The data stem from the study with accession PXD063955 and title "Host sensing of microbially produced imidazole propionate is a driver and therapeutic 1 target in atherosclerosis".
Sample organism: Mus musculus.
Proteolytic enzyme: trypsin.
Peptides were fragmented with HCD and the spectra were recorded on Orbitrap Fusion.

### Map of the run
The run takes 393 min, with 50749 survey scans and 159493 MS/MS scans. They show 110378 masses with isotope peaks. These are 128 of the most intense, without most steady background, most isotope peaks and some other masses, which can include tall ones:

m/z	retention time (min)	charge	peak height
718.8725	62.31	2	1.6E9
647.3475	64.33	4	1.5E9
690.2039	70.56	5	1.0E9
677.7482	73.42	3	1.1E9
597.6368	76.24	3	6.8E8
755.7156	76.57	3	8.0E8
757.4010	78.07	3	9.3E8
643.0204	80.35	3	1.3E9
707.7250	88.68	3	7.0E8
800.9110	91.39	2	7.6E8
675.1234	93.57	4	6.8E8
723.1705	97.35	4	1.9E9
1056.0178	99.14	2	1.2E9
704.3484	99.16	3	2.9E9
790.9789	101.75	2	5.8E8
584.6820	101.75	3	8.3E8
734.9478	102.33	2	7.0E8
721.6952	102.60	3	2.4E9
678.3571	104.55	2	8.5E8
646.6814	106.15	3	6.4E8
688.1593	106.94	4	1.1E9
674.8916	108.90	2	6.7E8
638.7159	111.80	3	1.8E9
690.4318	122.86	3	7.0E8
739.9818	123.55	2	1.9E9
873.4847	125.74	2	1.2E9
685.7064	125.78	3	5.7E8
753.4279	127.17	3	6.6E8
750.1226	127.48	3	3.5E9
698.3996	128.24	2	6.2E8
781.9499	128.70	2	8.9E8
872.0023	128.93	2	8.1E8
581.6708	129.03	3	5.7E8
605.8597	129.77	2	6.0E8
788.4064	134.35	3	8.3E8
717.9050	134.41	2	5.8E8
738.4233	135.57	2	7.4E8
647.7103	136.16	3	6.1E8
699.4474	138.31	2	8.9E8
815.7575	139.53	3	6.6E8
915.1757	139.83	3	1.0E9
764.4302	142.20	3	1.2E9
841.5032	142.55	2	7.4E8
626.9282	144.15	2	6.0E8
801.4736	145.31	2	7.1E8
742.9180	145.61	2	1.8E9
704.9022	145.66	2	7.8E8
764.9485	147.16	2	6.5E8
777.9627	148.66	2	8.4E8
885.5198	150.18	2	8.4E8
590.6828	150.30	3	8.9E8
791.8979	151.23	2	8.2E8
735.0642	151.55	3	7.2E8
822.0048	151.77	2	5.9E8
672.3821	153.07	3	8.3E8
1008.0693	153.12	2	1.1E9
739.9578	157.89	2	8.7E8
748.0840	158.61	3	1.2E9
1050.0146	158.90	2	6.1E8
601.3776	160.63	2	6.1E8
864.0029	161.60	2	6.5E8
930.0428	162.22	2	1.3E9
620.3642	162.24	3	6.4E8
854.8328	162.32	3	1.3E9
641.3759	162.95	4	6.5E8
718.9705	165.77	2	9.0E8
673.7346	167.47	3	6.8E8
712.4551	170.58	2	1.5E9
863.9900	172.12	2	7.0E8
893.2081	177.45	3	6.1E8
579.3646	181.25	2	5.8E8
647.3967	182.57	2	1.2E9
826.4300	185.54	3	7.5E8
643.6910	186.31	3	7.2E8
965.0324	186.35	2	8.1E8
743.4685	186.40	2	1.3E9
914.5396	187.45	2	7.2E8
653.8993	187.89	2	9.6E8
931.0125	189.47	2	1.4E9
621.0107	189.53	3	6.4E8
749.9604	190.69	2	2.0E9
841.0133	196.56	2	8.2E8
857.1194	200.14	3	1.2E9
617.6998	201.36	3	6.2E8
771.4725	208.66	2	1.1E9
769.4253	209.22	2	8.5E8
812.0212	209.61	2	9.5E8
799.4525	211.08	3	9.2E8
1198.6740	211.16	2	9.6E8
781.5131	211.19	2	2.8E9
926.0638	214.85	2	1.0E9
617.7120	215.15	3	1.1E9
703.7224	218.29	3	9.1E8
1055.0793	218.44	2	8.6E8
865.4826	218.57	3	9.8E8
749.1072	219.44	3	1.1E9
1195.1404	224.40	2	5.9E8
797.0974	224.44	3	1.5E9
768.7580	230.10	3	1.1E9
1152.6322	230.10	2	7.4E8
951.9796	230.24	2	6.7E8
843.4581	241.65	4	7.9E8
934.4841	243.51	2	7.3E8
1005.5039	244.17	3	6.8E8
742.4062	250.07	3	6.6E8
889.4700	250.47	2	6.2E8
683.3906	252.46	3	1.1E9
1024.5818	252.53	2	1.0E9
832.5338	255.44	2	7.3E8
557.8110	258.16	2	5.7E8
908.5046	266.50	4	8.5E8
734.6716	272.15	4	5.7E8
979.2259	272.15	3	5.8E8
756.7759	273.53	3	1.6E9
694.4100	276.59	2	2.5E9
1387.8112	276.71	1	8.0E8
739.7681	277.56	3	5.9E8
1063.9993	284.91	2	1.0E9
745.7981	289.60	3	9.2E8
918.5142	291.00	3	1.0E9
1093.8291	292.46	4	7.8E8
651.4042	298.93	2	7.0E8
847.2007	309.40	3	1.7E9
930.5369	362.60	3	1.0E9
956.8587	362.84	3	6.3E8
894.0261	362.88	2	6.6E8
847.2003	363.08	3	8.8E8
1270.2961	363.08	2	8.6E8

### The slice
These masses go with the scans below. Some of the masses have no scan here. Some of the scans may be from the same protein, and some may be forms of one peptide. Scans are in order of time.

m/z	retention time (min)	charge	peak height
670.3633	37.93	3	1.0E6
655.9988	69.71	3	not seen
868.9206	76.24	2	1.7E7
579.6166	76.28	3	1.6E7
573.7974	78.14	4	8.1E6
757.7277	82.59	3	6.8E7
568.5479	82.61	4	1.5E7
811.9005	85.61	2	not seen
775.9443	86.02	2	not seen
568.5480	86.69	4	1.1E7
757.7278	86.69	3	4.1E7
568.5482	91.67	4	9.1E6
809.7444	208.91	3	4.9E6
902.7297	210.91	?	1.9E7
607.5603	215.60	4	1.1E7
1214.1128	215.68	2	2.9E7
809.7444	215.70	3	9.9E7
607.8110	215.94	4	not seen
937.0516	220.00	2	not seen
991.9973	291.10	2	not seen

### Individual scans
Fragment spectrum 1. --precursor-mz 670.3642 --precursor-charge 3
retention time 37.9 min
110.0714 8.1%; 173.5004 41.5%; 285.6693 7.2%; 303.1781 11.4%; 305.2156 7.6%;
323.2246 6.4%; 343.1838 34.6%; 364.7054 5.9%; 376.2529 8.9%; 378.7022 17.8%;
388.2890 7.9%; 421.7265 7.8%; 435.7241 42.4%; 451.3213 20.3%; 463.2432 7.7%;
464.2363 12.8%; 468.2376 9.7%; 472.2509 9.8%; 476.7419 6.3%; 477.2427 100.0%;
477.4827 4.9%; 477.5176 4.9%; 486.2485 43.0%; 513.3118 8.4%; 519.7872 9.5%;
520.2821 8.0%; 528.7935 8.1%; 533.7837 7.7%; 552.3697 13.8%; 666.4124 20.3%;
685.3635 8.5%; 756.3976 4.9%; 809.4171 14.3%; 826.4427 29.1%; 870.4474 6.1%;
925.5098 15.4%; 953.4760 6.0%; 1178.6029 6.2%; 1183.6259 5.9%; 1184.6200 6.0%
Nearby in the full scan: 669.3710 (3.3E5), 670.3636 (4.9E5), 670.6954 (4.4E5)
Suggested sequence: [TMTpro]-AHGDANTIVC[Carbamidomethyl]NTK[TMTpro] (very strong, 99%)
Ions assigned: immonium H = 110.0714, b3^2 = 285.6693, tag ion = 305.2156, b4^2 = 343.1838, b1 = 376.2529, b5^2 = 378.7022, b6^2 = 435.7241, y1 = 451.3213, b7-H2O^2 = 477.2427, b7^2 = 486.2485, b2 = 513.3118, b8-H2O^2 = 533.7837, y2 = 552.3697, y3 = 666.4124, b4 = 685.3635, b5 = 756.3976, y4-NH3 = 809.4171, y4 = 826.4427, b6 = 870.4474, y5 = 925.5098, b7-H2O = 953.4760

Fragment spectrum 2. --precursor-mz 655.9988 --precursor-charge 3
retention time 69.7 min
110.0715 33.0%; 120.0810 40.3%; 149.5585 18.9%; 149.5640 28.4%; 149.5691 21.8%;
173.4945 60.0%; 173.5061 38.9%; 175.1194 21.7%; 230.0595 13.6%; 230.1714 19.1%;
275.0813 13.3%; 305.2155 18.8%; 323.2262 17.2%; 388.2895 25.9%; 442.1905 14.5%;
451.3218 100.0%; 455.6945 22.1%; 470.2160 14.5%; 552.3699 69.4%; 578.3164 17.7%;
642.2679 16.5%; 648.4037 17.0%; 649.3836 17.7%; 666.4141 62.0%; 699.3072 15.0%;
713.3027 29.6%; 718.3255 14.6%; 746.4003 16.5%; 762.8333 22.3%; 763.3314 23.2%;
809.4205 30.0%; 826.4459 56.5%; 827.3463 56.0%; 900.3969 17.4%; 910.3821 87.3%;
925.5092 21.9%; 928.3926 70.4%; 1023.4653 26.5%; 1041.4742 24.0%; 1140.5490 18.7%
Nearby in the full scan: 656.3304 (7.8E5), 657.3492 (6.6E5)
Relative to scan 1, this peptide measures about 43.10 Da lighter. Recurring here: that scan's y1, y2, y3, y4 and y5. Shifted by that mass: scan 1's b2 to 470.2160 (b4 here), b4 to 642.2679 (b6 here), b5 to 713.3027 (b7 here), b6 to 827.3463 (b8 here).
Suggested sequence: FNAHGDANTIVC[Carbamidomethyl]NTK[TMTpro] (very strong, 99%)
Ions assigned: immonium H = 110.0715, immonium F = 120.0810, int C[Carbamidomethyl]N = 275.0813, tag ion = 305.2155, y1 = 451.3218, b9-H2O^2 = 455.6945, b4 = 470.2160, y2 = 552.3699, b6 = 642.2679, y3-H2O = 648.4037, y3-NH3 = 649.3836, y3 = 666.4141, b13-NH3^2 = 699.3072, b7 = 713.3027, y4-NH3 = 809.4205, y4 = 826.4459, b8 = 827.3463, a9 = 900.3969, b9-H2O = 910.3821, y5 = 925.5092, b9 = 928.3926, b10-H2O = 1023.4653, b10 = 1041.4742, b11 = 1140.5490

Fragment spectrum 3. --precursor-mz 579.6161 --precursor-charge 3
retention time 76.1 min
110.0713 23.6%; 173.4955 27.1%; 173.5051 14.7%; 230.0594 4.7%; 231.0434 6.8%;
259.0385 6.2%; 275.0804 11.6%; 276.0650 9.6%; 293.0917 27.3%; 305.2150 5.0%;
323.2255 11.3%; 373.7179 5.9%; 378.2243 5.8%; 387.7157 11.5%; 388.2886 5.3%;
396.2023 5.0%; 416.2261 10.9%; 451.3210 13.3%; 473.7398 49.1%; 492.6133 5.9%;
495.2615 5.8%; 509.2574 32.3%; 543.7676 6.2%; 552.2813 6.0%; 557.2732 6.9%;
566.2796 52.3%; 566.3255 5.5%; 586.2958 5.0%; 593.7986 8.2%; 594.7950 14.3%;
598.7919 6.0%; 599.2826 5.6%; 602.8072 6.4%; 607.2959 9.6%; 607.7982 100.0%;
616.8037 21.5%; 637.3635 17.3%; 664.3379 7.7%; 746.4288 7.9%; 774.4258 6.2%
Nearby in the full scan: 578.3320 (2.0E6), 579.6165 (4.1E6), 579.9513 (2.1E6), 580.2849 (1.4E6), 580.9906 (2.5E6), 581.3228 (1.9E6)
Suggested sequence: [TMTpro]-FNAHGDANTIVC[Carbamidomethyl]N (very strong, 99%)
Ions assigned: immonium H = 110.0713, y2-H2O = 275.0804, y2-NH3 = 276.0650, y2 = 293.0917, tag ion = 305.2150, b4^2 = 387.7157, b5^2 = 416.2261, b6^2 = 473.7398, b7^2 = 509.2574, b8-H2O^2 = 557.2732, b8^2 = 566.2796, b2 = 566.3255, b9-H2O^2 = 607.7982, b9^2 = 616.8037, b3 = 637.3635, b10-H2O^2 = 664.3379, a4 = 746.4288, b4 = 774.4258

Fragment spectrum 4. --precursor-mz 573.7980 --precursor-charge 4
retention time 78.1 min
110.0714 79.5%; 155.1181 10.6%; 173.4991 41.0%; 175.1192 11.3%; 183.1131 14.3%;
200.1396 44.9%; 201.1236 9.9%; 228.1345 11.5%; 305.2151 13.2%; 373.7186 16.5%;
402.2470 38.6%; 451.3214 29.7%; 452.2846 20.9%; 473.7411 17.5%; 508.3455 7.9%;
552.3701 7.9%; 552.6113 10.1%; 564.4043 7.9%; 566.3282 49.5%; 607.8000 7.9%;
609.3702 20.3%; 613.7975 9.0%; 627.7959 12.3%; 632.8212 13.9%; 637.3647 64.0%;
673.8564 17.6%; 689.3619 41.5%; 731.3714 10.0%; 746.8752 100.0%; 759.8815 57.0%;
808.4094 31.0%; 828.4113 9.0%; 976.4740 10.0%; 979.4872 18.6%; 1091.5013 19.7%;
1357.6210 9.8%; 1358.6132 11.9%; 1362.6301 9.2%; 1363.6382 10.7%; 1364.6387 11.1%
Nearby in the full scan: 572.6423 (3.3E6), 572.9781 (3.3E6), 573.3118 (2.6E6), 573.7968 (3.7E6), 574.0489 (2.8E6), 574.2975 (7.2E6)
Suggested sequence: no reliable match

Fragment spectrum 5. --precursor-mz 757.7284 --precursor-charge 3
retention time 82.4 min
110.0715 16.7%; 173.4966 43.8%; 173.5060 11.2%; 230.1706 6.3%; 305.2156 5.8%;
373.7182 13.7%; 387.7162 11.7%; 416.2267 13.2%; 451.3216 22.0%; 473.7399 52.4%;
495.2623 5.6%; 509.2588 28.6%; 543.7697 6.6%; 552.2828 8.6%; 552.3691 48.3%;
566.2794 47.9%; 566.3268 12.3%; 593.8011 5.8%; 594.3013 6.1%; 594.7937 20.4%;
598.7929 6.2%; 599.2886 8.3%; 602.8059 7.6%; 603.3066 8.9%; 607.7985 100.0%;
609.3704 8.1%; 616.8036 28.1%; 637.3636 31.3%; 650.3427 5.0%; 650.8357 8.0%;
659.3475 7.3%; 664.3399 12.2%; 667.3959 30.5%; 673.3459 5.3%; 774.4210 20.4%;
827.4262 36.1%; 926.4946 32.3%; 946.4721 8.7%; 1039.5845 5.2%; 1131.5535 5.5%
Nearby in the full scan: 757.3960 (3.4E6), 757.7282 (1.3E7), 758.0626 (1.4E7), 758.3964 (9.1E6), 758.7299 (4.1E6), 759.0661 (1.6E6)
Against scan 3, this peptide measures about 534.34 Da heavier. The peaks in common include that scan's b3, b4, b4^2, b5^2, b6^2, b7^2, b8^2 and b9^2. Moved by the same mass: that scan's y2 to 827.4262 (y4 here).
Suggested sequence: [TMTpro]-FNAHGDANTIVC[Carbamidomethyl]N[Deamidated]TK[TMTpro] (very strong, 99%)
Ions assigned: immonium H = 110.0715, tag ion = 305.2156, b4^2 = 387.7162, b5^2 = 416.2267, y1 = 451.3216, b6^2 = 473.7399, b7^2 = 509.2588, y2 = 552.3691, b8^2 = 566.2794, b2 = 566.3268, b9-H2O^2 = 607.7985, a3 = 609.3704, b9^2 = 616.8036, b3 = 637.3636, b10-H2O^2 = 664.3399, y3 = 667.3959, b10^2 = 673.3459, b4 = 774.4210, y4 = 827.4262, y5 = 926.4946, b6 = 946.4721, y6 = 1039.5845, b8 = 1131.5535

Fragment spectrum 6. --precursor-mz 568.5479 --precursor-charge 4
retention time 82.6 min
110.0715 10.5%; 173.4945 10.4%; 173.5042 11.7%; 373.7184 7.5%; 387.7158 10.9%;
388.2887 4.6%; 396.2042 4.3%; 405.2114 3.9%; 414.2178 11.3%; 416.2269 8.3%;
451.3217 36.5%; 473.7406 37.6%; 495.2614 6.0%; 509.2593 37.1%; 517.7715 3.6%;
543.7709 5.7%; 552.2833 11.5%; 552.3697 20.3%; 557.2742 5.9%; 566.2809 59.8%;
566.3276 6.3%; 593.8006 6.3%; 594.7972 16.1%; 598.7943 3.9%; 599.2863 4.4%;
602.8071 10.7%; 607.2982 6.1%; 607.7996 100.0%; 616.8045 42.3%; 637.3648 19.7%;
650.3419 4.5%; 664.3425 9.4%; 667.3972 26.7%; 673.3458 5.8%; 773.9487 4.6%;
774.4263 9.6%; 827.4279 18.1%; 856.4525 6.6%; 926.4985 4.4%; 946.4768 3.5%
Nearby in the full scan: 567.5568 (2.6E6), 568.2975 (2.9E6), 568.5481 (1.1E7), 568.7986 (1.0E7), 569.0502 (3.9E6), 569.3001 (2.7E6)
Same neutral mass as scan 5, at another charge and at about the same time. The peaks in common include that scan's b8^2, b9^2, b10^2, y1, y2, y3, y4 and y5.
Suggested sequence: [TMTpro]-FNAHGDANTIVC[Carbamidomethyl]N[Deamidated]TK[TMTpro] (very strong, 99%)
Ions assigned: immonium H = 110.0715, b4^2 = 387.7158, y4-H2O^2 = 405.2114, y4^2 = 414.2178, b5^2 = 416.2269, y1 = 451.3217, b6^2 = 473.7406, b7^2 = 509.2593, y2 = 552.3697, b8-H2O^2 = 557.2742, b8^2 = 566.2809, b2 = 566.3276, b9-H2O^2 = 607.7996, b9^2 = 616.8045, b3 = 637.3648, b10-H2O^2 = 664.3425, y3 = 667.3972, b10^2 = 673.3458, b4 = 774.4263, y4 = 827.4279, y5 = 926.4985, b6 = 946.4768

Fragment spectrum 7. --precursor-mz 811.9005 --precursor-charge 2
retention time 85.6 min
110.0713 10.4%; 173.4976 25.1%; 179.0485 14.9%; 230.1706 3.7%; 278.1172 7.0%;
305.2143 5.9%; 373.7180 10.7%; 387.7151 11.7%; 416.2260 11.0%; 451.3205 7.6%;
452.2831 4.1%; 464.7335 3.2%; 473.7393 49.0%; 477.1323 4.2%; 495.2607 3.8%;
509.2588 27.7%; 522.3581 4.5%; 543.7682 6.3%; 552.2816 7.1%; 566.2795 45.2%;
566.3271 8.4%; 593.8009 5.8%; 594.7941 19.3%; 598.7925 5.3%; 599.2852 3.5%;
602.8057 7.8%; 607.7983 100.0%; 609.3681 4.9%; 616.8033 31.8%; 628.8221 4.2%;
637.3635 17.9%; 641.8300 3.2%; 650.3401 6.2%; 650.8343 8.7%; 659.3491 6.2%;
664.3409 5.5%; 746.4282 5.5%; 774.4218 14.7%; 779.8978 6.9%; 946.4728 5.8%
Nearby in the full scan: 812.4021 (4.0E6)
Relative to scan 3, this peptide measures about 114.04 Da lighter. Recurring here: that scan's b2, b3, b4, b6^2, b7^2, b8^2 and b9^2. Moved by the same mass: that scan's y2 to 179.0485 (y1 here).
Suggested sequence: [TMTpro]-FNAHGDANTIVC[Carbamidomethyl] (very strong, 99%)
Ions assigned: immonium H = 110.0713, y1 = 179.0485, y2 = 278.1172, tag ion = 305.2143, b1 = 452.2831, b6-H2O^2 = 464.7335, b6^2 = 473.7393, b7^2 = 509.2588, b8^2 = 566.2795, b2 = 566.3271, b9-H2O^2 = 607.7983, a3 = 609.3681, b9^2 = 616.8033, b3 = 637.3635, b10-H2O^2 = 664.3409, a4 = 746.4282, b4 = 774.4218, b6 = 946.4728

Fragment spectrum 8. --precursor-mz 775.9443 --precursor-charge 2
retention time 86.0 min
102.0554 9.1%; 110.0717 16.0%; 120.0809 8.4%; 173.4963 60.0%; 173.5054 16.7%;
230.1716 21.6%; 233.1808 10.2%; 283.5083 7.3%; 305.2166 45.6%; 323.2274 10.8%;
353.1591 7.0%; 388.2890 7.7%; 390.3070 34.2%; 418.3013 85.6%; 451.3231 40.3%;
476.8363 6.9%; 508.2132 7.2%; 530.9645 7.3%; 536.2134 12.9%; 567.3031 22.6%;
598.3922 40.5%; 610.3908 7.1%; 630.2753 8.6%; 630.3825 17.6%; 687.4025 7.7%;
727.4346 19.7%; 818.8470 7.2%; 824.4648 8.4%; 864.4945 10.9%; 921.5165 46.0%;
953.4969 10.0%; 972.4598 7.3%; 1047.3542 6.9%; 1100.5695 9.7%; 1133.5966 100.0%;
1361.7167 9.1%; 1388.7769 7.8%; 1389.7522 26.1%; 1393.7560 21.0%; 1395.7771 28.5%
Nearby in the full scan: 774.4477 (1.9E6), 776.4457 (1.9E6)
Suggested sequence: [TMTpro]-LPDGHEFK[TMTpro] (very strong, 99%)
Ions assigned: immonium E = 102.0554, immonium H = 110.0717, immonium F = 120.0809, tag ion = 305.2166, a1 = 390.3070, b1 = 418.3013, y1 = 451.3231, int PDGHE = 536.2134, y7^2 = 567.3031, y2 = 598.3922, b3 = 630.3825, b4 = 687.4025, y3 = 727.4346, b5 = 824.4648, y4 = 864.4945, y5 = 921.5165, b7 = 1100.5695, y7 = 1133.5966

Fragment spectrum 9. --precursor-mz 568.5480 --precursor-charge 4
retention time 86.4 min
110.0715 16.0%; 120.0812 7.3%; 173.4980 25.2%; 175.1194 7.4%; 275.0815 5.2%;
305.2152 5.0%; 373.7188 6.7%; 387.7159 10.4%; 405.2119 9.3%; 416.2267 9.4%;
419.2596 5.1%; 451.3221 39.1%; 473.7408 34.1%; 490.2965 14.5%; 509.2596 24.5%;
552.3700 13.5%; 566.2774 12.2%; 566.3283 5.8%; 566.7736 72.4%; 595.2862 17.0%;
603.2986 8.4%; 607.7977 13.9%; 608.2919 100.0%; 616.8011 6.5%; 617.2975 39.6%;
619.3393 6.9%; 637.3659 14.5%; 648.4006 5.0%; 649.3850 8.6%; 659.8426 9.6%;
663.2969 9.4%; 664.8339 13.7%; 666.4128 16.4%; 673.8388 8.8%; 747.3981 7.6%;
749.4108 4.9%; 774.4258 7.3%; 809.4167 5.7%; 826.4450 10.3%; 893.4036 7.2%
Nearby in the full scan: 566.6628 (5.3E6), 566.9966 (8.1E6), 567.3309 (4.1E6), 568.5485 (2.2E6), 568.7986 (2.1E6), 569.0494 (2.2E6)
Same precursor as scan 6, but 4 min later. A modification may sit on another residue here, which would move the fragments between the two sites. The peaks in common include that scan's b3, b4, b4^2, b5^2, b6^2, b7^2, y1 and y2.
Suggested sequence: [TMTpro]-FNAHGDAN[Deamidated]TIVC[Carbamidomethyl]NTK[TMTpro] (strong, 95%)
Ions assigned: immonium H = 110.0715, immonium F = 120.0812, int C[Carbamidomethyl]N = 275.0815, tag ion = 305.2152, b4^2 = 387.7159, y4-NH3^2 = 405.2119, b5^2 = 416.2267, y1 = 451.3221, b6^2 = 473.7408, b7^2 = 509.2596, y2 = 552.3700, b2 = 566.3283, b8^2 = 566.7736, b9-H2O^2 = 608.2919, b9^2 = 617.2975, b3 = 637.3659, y3-H2O = 648.4006, y3-NH3 = 649.3850, b10-H2O^2 = 664.8339, y3 = 666.4128, b10^2 = 673.8388, b4 = 774.4258, y4-NH3 = 809.4167, y4 = 826.4450

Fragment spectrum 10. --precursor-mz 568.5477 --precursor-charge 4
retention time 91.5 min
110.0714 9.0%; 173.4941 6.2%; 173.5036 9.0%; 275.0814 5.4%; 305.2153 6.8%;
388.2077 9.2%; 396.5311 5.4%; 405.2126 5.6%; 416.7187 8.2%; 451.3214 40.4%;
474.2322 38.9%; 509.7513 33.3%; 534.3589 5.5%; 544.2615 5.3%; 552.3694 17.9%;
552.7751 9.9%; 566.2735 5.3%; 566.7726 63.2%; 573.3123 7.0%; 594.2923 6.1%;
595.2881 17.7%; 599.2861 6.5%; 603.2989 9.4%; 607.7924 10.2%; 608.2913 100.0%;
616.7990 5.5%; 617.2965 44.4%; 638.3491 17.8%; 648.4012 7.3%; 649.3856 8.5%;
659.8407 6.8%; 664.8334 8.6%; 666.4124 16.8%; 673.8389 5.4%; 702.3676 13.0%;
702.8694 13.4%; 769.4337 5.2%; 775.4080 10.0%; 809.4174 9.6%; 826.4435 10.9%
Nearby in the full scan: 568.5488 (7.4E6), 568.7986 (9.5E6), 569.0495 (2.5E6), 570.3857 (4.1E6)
Same precursor as scan 9, but 5 min later. A modification may sit on another residue here, which would move the fragments between the two sites. The peaks in common include that scan's b8^2, b9^2, b10^2, y1, y2, y3 and y4.
Suggested sequence: [TMTpro]-FN[Deamidated]AHGDANTIVC[Carbamidomethyl]NTK[TMTpro] (strong, 95%)
Ions assigned: immonium H = 110.0714, int C[Carbamidomethyl]N = 275.0814, tag ion = 305.2153, b4^2 = 388.2077, y4-NH3^2 = 405.2126, b5^2 = 416.7187, y1 = 451.3214, b6^2 = 474.2322, b7^2 = 509.7513, y2-H2O = 534.3589, y2 = 552.3694, b8^2 = 566.7726, b9-H2O^2 = 608.2913, b9^2 = 617.2965, b3 = 638.3491, y3-H2O = 648.4012, y3-NH3 = 649.3856, b10-H2O^2 = 664.8334, y3 = 666.4124, b10^2 = 673.8389, b4 = 775.4080, y4-NH3 = 809.4174, y4 = 826.4435

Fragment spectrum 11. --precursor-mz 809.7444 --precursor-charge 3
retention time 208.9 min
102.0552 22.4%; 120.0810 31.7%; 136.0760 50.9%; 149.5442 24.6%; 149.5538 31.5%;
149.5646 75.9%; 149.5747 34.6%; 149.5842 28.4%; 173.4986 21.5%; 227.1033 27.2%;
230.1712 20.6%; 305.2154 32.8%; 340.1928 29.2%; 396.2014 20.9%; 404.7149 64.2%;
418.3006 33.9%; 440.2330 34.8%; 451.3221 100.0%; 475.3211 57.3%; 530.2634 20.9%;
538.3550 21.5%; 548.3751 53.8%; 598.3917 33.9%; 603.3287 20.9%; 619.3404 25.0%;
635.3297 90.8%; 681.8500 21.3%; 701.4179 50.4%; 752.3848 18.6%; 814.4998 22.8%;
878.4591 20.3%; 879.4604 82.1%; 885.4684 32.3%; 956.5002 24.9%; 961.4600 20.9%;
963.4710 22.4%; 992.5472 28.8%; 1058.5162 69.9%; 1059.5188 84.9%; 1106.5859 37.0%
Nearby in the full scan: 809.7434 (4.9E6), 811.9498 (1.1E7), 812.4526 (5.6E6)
Suggested sequence: [TMTpro]-LNM[Oxidation]EAINYMAADGDFK[TMTpro] (very strong, 99%)
Ions assigned: immonium E = 102.0552, immonium F = 120.0810, immonium Y = 136.0760, tag ion = 305.2154, b1 = 418.3006, y1 = 451.3221, y2 = 598.3917, b5 = 879.4604, y5 = 885.4684, y6 = 956.5002, b6 = 992.5472, b7 = 1106.5859

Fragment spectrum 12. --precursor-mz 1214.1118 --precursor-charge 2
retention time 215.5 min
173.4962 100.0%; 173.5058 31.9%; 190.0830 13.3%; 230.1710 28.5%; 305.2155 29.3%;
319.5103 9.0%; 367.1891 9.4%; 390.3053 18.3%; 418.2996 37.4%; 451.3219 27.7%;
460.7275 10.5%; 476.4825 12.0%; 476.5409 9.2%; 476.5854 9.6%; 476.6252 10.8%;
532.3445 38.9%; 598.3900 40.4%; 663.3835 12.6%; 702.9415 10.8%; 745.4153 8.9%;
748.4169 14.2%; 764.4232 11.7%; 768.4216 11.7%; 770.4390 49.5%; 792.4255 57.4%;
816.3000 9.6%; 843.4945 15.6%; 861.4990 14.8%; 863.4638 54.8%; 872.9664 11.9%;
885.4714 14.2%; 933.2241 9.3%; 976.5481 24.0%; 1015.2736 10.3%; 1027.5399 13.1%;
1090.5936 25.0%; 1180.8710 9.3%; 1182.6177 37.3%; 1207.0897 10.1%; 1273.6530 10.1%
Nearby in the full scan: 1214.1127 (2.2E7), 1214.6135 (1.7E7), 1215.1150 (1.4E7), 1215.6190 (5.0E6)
The same neutral mass as scan 11, at another charge, but 7 min later. A modification may sit on another residue here, which would move the fragments between the two sites. Shared peaks include that scan's b1, y1, y2 and y5.
Suggested sequence: [TMTpro]-LNMEAINYM[Oxidation]AADGDFK[TMTpro] (very strong, 99%)
Ions assigned: tag ion = 305.2155, a1 = 390.3053, b1 = 418.2996, y1 = 451.3219, b2 = 532.3445, y2 = 598.3900, b3 = 663.3835, y4 = 770.4390, b4 = 792.4255, b5 = 863.4638, y5 = 885.4714, b6 = 976.5481, y7 = 1027.5399, b7 = 1090.5936

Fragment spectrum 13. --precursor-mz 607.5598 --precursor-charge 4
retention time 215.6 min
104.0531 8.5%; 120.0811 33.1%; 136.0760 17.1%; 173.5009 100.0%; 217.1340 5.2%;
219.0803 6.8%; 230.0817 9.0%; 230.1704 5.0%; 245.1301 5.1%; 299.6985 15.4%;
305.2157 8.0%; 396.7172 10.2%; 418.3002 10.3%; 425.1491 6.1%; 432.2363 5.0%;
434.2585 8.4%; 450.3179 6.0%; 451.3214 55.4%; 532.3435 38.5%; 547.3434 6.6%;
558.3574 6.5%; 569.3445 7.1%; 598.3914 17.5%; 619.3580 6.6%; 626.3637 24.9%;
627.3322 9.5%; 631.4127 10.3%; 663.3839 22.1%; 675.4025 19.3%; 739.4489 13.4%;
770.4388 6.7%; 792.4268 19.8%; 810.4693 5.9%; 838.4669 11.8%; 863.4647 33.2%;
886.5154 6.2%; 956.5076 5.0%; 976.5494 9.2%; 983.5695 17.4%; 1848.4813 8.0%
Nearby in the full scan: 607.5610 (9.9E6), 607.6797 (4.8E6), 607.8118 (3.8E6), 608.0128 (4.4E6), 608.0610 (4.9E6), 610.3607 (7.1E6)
Same neutral mass as scan 12, at another charge and at about the same time. The peaks in common include that scan's b2, b3, b4, b5, b6, y1, y2 and y4.
Suggested sequence: [TMTpro]-LNMEAINYM[Oxidation]AADGDFK[TMTpro] (very strong, 99%)
Ions assigned: immonium M = 104.0531, immonium F = 120.0811, immonium Y = 136.0760, int M[Oxidation]A = 219.0803, y2^2 = 299.6985, tag ion = 305.2157, b1 = 418.3002, int NYM[Oxidation] = 425.1491, y1 = 451.3214, b2 = 532.3435, y2 = 598.3914, b3 = 663.3839, y4 = 770.4388, b4 = 792.4268, b5 = 863.4647, y6 = 956.5076, b6 = 976.5494

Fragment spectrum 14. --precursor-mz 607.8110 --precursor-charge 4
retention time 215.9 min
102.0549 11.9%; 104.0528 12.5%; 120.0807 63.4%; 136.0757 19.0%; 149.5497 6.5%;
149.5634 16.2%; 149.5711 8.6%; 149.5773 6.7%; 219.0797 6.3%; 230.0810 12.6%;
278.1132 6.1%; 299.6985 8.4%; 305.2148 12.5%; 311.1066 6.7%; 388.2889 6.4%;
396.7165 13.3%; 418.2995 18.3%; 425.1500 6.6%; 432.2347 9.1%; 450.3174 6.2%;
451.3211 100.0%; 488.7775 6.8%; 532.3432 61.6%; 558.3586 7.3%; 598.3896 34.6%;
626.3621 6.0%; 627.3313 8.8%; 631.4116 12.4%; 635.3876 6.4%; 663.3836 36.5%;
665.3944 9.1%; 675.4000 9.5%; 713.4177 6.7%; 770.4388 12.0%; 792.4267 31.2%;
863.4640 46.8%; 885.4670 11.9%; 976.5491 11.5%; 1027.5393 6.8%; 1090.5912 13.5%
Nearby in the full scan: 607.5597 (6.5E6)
Suggested sequence: [TMTpro]-LNMEAINYM[Oxidation]AADGDFK[TMTpro] with an M+1 precursor (very strong, 99%)
Ions assigned: immonium E = 102.0549, immonium M = 104.0528, immonium F = 120.0807, immonium Y = 136.0757, int M[Oxidation]A = 219.0797, int NY = 278.1132, y2^2 = 299.6985, tag ion = 305.2148, int YM[Oxidation] = 311.1066, b1 = 418.2995, int NYM[Oxidation] = 425.1500, y1 = 451.3211, b2 = 532.3432, y2 = 598.3896, a3 = 635.3876, b3 = 663.3836, y3 = 713.4177, y4 = 770.4388, b4 = 792.4267, b5 = 863.4640, y5 = 885.4670, b6 = 976.5491, y7 = 1027.5393, b7 = 1090.5912

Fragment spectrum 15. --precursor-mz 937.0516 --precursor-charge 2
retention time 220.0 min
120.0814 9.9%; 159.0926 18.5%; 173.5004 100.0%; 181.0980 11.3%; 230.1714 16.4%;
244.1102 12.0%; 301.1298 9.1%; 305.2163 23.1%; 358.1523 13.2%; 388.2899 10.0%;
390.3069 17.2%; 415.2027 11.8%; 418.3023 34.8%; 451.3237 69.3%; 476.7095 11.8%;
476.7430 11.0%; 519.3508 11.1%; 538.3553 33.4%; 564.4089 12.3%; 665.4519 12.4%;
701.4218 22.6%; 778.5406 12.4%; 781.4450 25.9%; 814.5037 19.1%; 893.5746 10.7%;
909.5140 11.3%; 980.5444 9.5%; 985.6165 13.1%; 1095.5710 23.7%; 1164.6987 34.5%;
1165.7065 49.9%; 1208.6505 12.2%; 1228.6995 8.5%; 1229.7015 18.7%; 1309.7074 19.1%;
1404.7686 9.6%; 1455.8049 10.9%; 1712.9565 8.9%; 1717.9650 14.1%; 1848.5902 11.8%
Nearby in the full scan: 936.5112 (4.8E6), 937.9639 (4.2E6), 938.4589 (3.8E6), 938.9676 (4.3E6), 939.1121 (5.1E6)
Suggested sequence: [TMTpro]-ITFDQADLTIK[TMTpro] (very strong, 99%)
Ions assigned: immonium F = 120.0814, tag ion = 305.2163, a1 = 390.3069, b1 = 418.3023, y1 = 451.3237, b2 = 519.3508, y2 = 564.4089, y3 = 665.4519, y4 = 778.5406, b4 = 781.4450, y5 = 893.5746, b5 = 909.5140, b6 = 980.5444, b7 = 1095.5710, b8 = 1208.6505, b9 = 1309.7074, b10-H2O = 1404.7686, y10 = 1455.8049

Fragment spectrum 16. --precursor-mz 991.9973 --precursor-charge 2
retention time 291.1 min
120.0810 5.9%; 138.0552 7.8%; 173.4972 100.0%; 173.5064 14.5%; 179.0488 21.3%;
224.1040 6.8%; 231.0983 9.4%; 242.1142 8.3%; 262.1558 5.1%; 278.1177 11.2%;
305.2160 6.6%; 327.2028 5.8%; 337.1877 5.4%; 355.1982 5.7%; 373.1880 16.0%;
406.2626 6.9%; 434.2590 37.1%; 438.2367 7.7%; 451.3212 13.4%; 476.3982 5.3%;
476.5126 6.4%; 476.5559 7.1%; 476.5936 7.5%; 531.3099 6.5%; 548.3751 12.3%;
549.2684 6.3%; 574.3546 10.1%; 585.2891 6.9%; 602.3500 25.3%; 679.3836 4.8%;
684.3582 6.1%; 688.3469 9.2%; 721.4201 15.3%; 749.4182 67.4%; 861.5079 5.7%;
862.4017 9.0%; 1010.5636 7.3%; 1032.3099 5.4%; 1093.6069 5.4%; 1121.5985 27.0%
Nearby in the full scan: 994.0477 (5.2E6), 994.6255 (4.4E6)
Suggested sequence: [TMTpro]-EPAFPFQPGSITEVC[Carbamidomethyl] (very strong, 99%)
Ions assigned: immonium F = 120.0810, y1 = 179.0488, int PGS-H2O = 224.1040, int TE = 231.0983, int PGS = 242.1142, y2 = 278.1177, tag ion = 305.2160, int PGSI = 355.1982, int PFQ = 373.1880, a1 = 406.2626, b1 = 434.2590, b2 = 531.3099, a3 = 574.3546, int PGSITE = 585.2891, b3 = 602.3500, int PAFPFQ = 688.3469, a4 = 721.4201, b4 = 749.4182, y8 = 862.4017, a7 = 1093.6069, b7 = 1121.5985

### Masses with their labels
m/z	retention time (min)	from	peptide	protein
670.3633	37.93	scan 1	[TMTpro]-AHGDANTIVC[Carbamidomethyl]NTK[TMTpro]	Lgals1
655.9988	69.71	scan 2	FNAHGDANTIVC[Carbamidomethyl]NTK[TMTpro]	Lgals1
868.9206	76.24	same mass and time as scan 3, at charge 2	[TMTpro]-FNAHGDANTIVC[Carbamidomethyl]N	Lgals1
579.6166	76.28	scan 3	[TMTpro]-FNAHGDANTIVC[Carbamidomethyl]N	Lgals1
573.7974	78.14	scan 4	unknown	-
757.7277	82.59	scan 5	[TMTpro]-FNAHGDANTIVC[Carbamidomethyl]N[Deamidated]TK[TMTpro]	Lgals1
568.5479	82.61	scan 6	[TMTpro]-FNAHGDANTIVC[Carbamidomethyl]N[Deamidated]TK[TMTpro]	Lgals1
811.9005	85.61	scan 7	[TMTpro]-FNAHGDANTIVC[Carbamidomethyl]	Lgals1
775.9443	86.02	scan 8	[TMTpro]-LPDGHEFK[TMTpro]	Lgals1
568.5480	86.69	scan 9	[TMTpro]-FNAHGDAN[Deamidated]TIVC[Carbamidomethyl]NTK[TMTpro]	Lgals1
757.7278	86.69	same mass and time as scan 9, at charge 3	[TMTpro]-FNAHGDAN[Deamidated]TIVC[Carbamidomethyl]NTK[TMTpro]	Lgals1
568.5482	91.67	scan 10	[TMTpro]-FN[Deamidated]AHGDANTIVC[Carbamidomethyl]NTK[TMTpro]	Lgals1
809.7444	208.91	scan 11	[TMTpro]-LNM[Oxidation]EAINYMAADGDFK[TMTpro]	Lgals1
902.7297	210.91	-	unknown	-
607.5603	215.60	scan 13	[TMTpro]-LNMEAINYM[Oxidation]AADGDFK[TMTpro]	Lgals1
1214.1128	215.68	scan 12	[TMTpro]-LNMEAINYM[Oxidation]AADGDFK[TMTpro]	Lgals1
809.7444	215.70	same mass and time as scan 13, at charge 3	[TMTpro]-LNMEAINYM[Oxidation]AADGDFK[TMTpro]	Lgals1
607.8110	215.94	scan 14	[TMTpro]-LNMEAINYM[Oxidation]AADGDFK[TMTpro] with an M+1 precursor	Lgals1
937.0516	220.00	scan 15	[TMTpro]-ITFDQADLTIK[TMTpro]	Lgals1
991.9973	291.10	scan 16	[TMTpro]-EPAFPFQPGSITEVC[Carbamidomethyl]	Lgals1

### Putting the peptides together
- Scans 1, 2, 3, 5, 6, 7, 8, 9, 10, 11, 12, 13, 14, 15 and 16: 8 peptides of Galectin-1 (Lgals1, P16045). These scans cover residues 50-64, 75-108 and 113-128 of its 135 residues.